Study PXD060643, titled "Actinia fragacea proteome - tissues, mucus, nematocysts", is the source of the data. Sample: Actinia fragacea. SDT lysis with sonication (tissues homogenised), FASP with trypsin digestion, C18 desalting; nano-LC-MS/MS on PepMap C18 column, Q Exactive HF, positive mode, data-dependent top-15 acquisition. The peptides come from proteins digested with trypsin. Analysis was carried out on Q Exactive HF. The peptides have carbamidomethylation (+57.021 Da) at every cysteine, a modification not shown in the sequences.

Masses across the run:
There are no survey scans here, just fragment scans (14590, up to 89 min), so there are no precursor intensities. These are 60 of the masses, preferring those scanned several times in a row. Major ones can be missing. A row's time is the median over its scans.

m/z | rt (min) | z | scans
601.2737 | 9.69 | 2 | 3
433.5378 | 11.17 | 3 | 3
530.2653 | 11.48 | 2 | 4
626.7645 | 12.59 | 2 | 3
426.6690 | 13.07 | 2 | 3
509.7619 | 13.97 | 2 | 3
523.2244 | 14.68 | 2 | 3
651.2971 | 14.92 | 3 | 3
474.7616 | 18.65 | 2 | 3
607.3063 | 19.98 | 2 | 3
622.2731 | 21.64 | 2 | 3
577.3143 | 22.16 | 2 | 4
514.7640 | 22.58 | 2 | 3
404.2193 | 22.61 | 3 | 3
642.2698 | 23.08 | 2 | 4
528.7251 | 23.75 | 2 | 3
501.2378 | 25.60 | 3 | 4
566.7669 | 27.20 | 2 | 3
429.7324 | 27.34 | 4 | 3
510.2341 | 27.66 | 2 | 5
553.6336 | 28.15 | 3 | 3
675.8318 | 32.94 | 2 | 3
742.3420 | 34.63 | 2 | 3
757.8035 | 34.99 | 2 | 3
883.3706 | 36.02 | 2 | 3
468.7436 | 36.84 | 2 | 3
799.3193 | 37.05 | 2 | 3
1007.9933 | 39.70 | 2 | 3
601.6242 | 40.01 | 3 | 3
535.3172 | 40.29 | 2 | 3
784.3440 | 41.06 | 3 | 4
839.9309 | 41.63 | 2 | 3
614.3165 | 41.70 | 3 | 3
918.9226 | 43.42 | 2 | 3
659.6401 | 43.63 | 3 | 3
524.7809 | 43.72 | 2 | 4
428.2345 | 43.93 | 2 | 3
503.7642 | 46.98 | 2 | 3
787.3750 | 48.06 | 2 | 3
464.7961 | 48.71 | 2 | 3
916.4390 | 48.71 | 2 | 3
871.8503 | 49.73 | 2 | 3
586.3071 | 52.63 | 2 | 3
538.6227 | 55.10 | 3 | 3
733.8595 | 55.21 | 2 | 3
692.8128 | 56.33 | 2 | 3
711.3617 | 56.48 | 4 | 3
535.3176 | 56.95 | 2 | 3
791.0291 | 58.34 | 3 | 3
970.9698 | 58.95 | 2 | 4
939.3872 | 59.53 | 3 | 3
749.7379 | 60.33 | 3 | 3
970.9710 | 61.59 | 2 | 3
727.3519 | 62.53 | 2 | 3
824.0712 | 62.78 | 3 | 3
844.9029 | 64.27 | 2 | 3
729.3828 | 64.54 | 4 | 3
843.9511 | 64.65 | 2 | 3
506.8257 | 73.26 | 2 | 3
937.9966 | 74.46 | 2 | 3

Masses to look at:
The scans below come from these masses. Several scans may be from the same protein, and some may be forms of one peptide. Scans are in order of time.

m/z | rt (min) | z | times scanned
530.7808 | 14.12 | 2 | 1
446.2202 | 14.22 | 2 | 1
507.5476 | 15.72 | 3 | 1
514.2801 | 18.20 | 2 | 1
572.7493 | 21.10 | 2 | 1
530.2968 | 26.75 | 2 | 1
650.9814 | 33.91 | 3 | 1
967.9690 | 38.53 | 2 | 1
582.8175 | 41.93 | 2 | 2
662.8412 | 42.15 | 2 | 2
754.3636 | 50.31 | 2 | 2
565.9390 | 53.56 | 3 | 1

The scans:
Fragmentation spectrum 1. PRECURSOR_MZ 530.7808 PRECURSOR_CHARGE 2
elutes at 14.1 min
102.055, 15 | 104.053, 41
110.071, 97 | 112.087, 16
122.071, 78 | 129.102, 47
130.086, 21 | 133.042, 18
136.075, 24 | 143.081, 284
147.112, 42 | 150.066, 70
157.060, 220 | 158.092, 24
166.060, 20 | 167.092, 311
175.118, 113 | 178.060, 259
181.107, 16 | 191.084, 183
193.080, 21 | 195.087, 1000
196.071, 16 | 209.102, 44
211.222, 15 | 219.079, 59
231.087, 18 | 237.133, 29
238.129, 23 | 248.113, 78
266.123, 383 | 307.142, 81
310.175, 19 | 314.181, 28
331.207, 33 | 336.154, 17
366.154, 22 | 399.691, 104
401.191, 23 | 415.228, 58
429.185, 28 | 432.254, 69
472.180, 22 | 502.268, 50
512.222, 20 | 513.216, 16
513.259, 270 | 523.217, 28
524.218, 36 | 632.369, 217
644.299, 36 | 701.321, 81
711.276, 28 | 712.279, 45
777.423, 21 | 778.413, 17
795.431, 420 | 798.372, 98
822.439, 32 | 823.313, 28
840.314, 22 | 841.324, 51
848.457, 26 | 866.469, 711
Likeliest peptide: GHAYTVTGVR (99%)
Protein: Calpain-B-like isoform X1 (LOC116292719, A0A6P8HTG6, Actinia tenebrosa)
Peak assignments: 175.118 [y1], 331.207 [y3], 432.254 [y4], 632.369 [y6], 795.431 [y7], 866.469 [y8], 502.268 [y9++], 195.087 [b2], 266.123 [b3], 429.185 [b4], 158.092 [y1-NH3], 314.181 [y3-NH3], 415.228 [y4-NH3], 777.423 [y7-H2O], 778.413 [y7-NH3], 848.457 [y8-H2O], 248.113 [b3-H2O], 512.222 [b5-H2O], 167.092 [a2], 238.129 [a3], 401.191 [a4], 181.107 [int HA-CO], 209.102 [int HA], 336.154 [int AYT], 110.071 [imm(H)], 112.087 [imm(R-NH3)], 136.075 [imm(Y)]

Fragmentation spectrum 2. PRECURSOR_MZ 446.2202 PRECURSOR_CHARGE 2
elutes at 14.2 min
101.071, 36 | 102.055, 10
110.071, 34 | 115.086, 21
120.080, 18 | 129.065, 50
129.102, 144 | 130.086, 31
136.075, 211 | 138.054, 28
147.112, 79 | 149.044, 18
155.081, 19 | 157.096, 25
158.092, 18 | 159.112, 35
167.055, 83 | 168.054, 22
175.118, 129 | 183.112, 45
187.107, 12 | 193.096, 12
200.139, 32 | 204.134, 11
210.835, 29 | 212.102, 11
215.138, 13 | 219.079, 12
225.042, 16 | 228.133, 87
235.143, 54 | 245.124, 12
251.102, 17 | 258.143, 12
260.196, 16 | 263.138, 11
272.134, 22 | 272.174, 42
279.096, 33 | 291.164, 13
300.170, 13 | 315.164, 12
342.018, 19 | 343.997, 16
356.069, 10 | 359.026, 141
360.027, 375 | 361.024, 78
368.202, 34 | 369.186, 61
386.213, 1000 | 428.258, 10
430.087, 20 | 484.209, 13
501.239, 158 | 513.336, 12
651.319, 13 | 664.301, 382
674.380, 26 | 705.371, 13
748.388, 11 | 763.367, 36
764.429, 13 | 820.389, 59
Likeliest peptide: AGVYDPNR (99%)
Protein: Malate dehydrogenase (LOC116287870, A0A6P8H4G2, Actinia tenebrosa)
Peak assignments: 175.118 [y1], 386.213 [y3], 501.239 [y4], 664.301 [y5], 763.367 [y6], 820.389 [y7], 129.065 [b2], 228.133 [b3], 158.092 [y1-NH3], 272.134 [y2-NH3], 368.202 [y3-H2O], 369.186 [y3-NH3], 484.209 [y4-NH3], 101.071 [a2], 200.139 [a3], 129.102 [int GV-CO], 157.096 [int GV], 212.102 [int PN], 235.143 [int VY-CO], 251.102 [int YD-CO], 263.138 [int VY], 279.096 [int YD], 136.075 [imm(Y)]

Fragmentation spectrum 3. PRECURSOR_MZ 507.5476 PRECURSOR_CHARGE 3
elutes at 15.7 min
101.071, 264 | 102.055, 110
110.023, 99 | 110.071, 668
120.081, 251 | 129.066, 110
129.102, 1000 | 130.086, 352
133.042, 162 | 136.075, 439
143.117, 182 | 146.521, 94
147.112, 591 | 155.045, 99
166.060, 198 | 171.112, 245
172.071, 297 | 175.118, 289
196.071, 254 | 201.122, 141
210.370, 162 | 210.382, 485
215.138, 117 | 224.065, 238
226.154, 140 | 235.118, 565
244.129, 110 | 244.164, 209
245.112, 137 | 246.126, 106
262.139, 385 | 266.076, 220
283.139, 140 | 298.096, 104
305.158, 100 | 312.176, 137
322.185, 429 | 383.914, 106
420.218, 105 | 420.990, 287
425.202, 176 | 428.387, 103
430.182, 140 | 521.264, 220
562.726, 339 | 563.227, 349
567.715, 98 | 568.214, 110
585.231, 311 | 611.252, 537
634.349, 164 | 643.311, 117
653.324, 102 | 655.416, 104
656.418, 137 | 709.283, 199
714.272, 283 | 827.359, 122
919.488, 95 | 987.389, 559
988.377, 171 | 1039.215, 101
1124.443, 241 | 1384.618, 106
Likeliest peptide: NGQPHCLECYDK (99%)
Protein: Testin-like isoform X1 (LOC116301239, A0A6P8IH80, Actinia tenebrosa)
Peak assignments: 147.112 [y1], 262.139 [y2], 425.202 [y3], 585.231 [y4], 714.272 [y5], 827.359 [y6], 987.389 [y7], 1124.443 [y8], 562.726 [y8++], 611.252 [y9++], 172.071 [b2], 129.102 [y1-H2O], 130.086 [y1-NH3], 244.129 [y2-H2O], 245.112 [y2-NH3], 155.045 [b2-NH3], 283.139 [int GQP], 101.071 [imm(Q)], 102.055 [imm(E)], 110.071 [imm(H)], 133.042 [imm(C(cam))], 136.075 [imm(Y)], 563.227 [y8++ isotope]

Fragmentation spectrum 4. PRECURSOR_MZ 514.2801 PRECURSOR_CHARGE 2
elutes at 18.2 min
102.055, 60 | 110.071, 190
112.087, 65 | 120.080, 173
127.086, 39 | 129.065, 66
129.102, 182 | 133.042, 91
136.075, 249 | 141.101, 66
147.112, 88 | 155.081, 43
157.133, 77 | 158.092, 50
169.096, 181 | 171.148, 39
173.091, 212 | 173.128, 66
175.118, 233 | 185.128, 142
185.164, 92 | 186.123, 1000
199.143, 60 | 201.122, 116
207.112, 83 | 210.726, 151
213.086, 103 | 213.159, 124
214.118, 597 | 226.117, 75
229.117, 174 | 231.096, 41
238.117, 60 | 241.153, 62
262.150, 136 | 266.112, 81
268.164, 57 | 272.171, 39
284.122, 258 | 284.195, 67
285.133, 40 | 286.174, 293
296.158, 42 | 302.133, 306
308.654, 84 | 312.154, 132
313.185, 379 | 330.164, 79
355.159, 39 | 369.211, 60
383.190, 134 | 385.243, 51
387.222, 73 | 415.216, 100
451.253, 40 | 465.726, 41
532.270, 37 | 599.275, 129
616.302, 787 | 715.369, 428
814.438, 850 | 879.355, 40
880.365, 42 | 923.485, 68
Likeliest peptide: NVVVPQESR (99%)
Protein: dCMP deaminase (LOC116304817, A0A6P8ITV8, Actinia tenebrosa)
Peak assignments: 175.118 [y1], 262.150 [y2], 616.302 [y5], 308.654 [y5++], 715.369 [y6], 814.438 [y7], 214.118 [b2], 313.185 [b3], 158.092 [y1-NH3], 599.275 [y5-NH3], 296.158 [b3-NH3], 186.123 [a2], 171.148 [int VV-CO], 199.143 [int VV], 226.117 [int PQ], 355.159 [int PQE], 102.055 [imm(E)], 112.087 [imm(R-NH3)]

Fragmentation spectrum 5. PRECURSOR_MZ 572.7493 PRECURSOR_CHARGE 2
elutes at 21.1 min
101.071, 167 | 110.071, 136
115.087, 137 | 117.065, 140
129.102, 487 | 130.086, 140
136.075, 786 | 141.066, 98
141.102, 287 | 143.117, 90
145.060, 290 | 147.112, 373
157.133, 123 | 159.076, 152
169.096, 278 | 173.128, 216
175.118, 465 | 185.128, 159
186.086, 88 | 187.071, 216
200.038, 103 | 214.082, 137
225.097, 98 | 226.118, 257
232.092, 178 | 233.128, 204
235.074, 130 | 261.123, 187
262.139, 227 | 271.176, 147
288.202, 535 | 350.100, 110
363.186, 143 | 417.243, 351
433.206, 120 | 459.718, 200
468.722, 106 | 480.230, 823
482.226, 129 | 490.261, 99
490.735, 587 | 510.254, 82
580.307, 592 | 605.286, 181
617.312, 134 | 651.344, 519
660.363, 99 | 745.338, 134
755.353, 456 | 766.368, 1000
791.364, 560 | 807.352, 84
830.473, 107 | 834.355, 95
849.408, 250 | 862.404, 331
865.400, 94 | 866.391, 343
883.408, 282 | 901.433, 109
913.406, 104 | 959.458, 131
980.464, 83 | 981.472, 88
Likeliest peptide: SGSM(ox)DAYELR (99%)
Protein: Calpain-B-like isoform X1 (LOC116292719, A0A6P8HTG6, Actinia tenebrosa)
Peak assignments: 175.118 [y1], 288.202 [y2], 417.243 [y3], 580.307 [y4], 651.344 [y5], 766.368 [y6], 913.406 [y7], 145.060 [b2], 232.092 [b3], 271.176 [y2-NH3], 849.408 [y7-CH4SO], 214.082 [b3-H2O], 117.065 [a2], 350.100 [int SM(ox)D], 136.075 [imm(Y)]

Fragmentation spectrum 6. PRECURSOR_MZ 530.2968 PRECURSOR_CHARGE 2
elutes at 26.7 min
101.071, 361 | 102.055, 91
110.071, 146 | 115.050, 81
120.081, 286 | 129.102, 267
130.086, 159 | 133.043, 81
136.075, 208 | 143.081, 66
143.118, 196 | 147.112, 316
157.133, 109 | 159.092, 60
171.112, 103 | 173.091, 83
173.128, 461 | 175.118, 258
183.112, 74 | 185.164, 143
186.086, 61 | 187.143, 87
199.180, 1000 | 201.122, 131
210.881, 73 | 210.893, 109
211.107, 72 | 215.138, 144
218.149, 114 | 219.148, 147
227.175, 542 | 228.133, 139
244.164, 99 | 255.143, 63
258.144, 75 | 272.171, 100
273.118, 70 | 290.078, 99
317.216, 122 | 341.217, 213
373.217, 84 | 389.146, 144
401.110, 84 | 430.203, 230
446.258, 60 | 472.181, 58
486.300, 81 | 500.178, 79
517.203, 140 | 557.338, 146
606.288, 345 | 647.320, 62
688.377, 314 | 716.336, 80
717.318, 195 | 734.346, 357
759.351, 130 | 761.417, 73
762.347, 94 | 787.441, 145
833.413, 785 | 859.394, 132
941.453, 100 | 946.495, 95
Likeliest peptide: LLVQCEVAK (99%)
Protein: dCMP deaminase (LOC116304817, A0A6P8ITV8, Actinia tenebrosa)
Peak assignments: 147.112 [y1], 218.149 [y2], 317.216 [y3], 446.258 [y4], 606.288 [y5], 734.346 [y6], 833.413 [y7], 946.495 [y8], 227.175 [b2], 129.102 [y1-H2O], 130.086 [y1-NH3], 201.122 [y2-NH3], 716.336 [y6-H2O], 717.318 [y6-NH3], 199.180 [a2], 341.217 [int LVQ], 389.146 [int CEV], 517.203 [int VQCE], 101.071 [imm(Q)], 102.055 [imm(E)], 133.043 [imm(C(cam))]

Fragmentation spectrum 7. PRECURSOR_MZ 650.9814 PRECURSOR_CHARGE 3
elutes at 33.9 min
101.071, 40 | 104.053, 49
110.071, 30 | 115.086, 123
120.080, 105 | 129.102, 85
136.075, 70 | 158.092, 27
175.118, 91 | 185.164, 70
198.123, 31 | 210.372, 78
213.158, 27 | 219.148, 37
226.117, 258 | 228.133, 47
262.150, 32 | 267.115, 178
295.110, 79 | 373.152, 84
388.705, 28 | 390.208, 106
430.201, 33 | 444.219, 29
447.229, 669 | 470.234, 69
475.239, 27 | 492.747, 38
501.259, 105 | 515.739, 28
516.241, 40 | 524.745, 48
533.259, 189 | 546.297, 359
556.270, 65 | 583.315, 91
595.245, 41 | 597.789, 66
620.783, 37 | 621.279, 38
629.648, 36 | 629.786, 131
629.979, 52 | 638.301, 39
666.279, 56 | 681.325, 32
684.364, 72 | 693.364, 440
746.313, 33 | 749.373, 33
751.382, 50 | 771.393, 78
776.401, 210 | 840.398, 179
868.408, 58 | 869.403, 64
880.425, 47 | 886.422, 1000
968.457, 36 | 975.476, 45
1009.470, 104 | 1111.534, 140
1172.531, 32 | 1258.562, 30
Likeliest peptide: no reliable match

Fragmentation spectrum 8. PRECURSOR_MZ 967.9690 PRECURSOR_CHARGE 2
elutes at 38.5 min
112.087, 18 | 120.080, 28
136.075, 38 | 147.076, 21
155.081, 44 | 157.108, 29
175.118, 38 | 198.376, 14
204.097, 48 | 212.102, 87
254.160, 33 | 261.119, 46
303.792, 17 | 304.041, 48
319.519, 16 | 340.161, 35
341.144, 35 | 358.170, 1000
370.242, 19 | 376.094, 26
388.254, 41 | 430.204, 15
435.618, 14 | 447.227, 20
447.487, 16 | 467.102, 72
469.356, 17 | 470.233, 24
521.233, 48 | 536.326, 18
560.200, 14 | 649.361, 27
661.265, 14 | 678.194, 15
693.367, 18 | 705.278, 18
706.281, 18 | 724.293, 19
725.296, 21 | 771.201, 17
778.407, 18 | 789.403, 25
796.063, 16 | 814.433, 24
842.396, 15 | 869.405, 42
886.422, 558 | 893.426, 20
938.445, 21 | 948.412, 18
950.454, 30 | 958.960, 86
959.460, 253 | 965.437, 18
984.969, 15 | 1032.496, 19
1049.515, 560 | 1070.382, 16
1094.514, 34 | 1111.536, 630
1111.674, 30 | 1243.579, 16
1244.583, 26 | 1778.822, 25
Likeliest peptide: unassigned

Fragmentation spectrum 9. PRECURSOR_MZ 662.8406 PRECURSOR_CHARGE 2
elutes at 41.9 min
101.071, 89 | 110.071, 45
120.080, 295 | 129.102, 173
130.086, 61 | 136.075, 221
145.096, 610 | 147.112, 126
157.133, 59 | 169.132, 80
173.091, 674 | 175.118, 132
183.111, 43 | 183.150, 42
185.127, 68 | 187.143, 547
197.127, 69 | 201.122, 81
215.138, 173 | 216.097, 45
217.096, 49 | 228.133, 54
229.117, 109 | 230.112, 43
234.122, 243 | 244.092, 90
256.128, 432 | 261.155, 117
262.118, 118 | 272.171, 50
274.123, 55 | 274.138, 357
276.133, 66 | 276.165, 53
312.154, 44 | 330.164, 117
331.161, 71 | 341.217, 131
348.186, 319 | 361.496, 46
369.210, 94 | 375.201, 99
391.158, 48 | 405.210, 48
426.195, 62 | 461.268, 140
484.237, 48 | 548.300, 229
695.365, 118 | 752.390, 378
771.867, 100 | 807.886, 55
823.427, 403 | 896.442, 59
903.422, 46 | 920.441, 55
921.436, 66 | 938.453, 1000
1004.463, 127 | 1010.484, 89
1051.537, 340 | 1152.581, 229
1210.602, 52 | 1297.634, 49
Likeliest peptide: TATIDAGFSLSNK (99%)
Protein: Calpain-B-like isoform X1 (LOC116292719, A0A6P8HTG6, Actinia tenebrosa)
Peak assignments: 147.112 [y1], 261.155 [y2], 348.186 [y3], 461.268 [y4], 548.300 [y5], 695.365 [y6], 752.390 [y7], 823.427 [y8], 938.453 [y9], 1051.537 [y10], 1152.581 [y11], 173.091 [b2], 274.138 [b3], 129.102 [y1-H2O], 130.086 [y1-NH3], 331.161 [y3-NH3], 920.441 [y9-H2O], 256.128 [b3-H2O], 369.210 [b4-H2O], 484.237 [b5-H2O], 145.096 [a2], 183.111 [int SL-H2O], 187.143 [int TI-CO], 197.127 [int TI-H2O], 201.122 [int SL], 215.138 [int TI], 229.117 [int ID], 244.092 [int DAG], 276.133 [int AGF], 312.154 [int TID-H2O], 330.164 [int TID], 391.158 [int DAGF], 405.210 [int GFSL], 120.080 [imm(F)]

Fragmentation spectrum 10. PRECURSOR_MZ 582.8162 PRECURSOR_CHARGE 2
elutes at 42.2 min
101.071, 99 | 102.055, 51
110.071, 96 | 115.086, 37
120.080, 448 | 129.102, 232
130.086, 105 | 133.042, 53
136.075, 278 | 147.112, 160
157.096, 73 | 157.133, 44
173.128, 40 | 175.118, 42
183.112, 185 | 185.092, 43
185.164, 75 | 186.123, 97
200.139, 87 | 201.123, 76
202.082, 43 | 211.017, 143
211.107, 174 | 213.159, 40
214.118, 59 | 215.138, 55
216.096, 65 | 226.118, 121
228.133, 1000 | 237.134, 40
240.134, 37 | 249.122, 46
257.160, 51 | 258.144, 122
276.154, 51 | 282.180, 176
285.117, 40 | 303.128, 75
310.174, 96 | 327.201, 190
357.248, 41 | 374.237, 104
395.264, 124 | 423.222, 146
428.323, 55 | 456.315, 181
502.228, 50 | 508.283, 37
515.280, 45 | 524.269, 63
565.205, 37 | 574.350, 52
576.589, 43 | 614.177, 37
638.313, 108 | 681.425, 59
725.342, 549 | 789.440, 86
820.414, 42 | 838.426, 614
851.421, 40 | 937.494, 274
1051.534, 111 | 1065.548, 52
Likeliest peptide: LNVLSNTFEK (99%)
Protein: Calpain-B-like isoform X1 (LOC116292719, A0A6P8HTG6, Actinia tenebrosa)
Peak assignments: 147.112 [y1], 276.154 [y2], 423.222 [y3], 524.269 [y4], 638.313 [y5], 725.342 [y6], 838.426 [y7], 937.494 [y8], 1051.534 [y9], 228.133 [b2], 327.201 [b3], 129.102 [y1-H2O], 130.086 [y1-NH3], 258.144 [y2-H2O], 820.414 [y7-H2O], 211.107 [b2-NH3], 310.174 [b3-NH3], 200.139 [a2], 173.128 [int LS-CO], 183.112 [int LS-H2O], 185.164 [int VL-CO], 186.123 [int NV-CO], 201.123 [int LS], 202.082 [int SN], 213.159 [int VL], 214.118 [int NV], 216.096 [int NT], 249.122 [int TF], 285.117 [int SNT-H2O], 303.128 [int SNT], 102.055 [imm(E)], 120.080 [imm(F)]

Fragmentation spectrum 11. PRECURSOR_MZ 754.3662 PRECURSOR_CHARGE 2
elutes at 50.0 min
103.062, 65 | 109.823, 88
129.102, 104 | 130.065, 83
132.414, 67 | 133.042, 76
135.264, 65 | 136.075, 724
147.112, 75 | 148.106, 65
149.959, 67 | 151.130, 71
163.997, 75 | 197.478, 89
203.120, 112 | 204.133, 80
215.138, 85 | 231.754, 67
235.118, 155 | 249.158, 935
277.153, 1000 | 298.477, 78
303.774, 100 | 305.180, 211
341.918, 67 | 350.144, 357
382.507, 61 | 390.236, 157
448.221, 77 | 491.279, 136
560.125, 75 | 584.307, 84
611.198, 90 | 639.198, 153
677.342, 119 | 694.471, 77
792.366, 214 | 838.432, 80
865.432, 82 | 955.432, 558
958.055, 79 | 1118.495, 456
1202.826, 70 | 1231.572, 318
Likeliest peptide: LYLYYDGESVTGK (99%)
Protein: Vacuolar protein sorting-associated protein 26B-like (LOC116307867, A0A6P8J275, Actinia tenebrosa)
Peak assignments: 147.112 [y1], 204.133 [y2], 305.180 [y3], 491.279 [y5], 677.342 [y7], 792.366 [y8], 955.432 [y9], 1118.495 [y10], 1231.572 [y11], 277.153 [b2], 390.236 [b3], 129.102 [y1-H2O], 249.158 [a2], 136.075 [imm(Y)]

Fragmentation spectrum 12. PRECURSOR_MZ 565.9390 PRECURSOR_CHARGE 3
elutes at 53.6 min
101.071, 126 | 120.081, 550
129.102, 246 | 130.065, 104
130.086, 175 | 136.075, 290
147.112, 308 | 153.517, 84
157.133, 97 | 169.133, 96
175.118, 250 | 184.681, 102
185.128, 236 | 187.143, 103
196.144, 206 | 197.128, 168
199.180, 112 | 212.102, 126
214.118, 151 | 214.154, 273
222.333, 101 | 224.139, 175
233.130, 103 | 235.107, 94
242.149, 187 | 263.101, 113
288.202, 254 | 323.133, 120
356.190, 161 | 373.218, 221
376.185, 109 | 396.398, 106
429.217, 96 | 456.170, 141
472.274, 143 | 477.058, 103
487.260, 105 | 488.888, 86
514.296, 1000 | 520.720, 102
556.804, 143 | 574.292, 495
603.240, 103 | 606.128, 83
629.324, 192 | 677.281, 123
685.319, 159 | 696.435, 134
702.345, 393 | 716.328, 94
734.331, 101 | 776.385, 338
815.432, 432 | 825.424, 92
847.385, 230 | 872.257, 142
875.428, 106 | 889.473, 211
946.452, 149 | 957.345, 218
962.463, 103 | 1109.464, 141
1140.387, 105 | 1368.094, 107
Likeliest peptide: no peptide assigned

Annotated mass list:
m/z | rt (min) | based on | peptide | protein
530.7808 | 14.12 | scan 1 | GHAYTVTGVR | Calpain-B-like isoform X1 (A0A6P8HTG6)
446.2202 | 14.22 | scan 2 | AGVYDPNR | Malate dehydrogenase (A0A6P8H4G2)
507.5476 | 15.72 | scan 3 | NGQPHCLECYDK | Testin-like isoform X1 (A0A6P8IH80)
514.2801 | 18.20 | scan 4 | NVVVPQESR | dCMP deaminase (A0A6P8ITV8)
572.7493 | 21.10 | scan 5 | SGSM(ox)DAYELR | Calpain-B-like isoform X1 (A0A6P8HTG6)
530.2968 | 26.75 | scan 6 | LLVQCEVAK | dCMP deaminase (A0A6P8ITV8)
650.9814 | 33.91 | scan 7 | unknown | -
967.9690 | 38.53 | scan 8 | unknown | -
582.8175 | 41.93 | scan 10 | LNVLSNTFEK | Calpain-B-like isoform X1 (A0A6P8HTG6)
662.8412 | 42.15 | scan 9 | TATIDAGFSLSNK | Calpain-B-like isoform X1 (A0A6P8HTG6)
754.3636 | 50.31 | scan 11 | LYLYYDGESVTGK | Vacuolar protein sorting-associated protein 26B-like (A0A6P8J275)
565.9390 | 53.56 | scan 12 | unknown | -

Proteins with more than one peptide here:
- Scans 1, 5, 9 and 10: 4 peptides of Calpain-B-like isoform X1 (LOC116292719, A0A6P8HTG6, Actinia tenebrosa). These scans cover residues 229-238, 591-613 and 641-650 of its 671 residues.
- Scans 4 and 6: 2 peptides of dCMP deaminase (LOC116304817, A0A6P8ITV8, Actinia tenebrosa). These scans cover residues 128-136 and 428-436 of its 462 residues.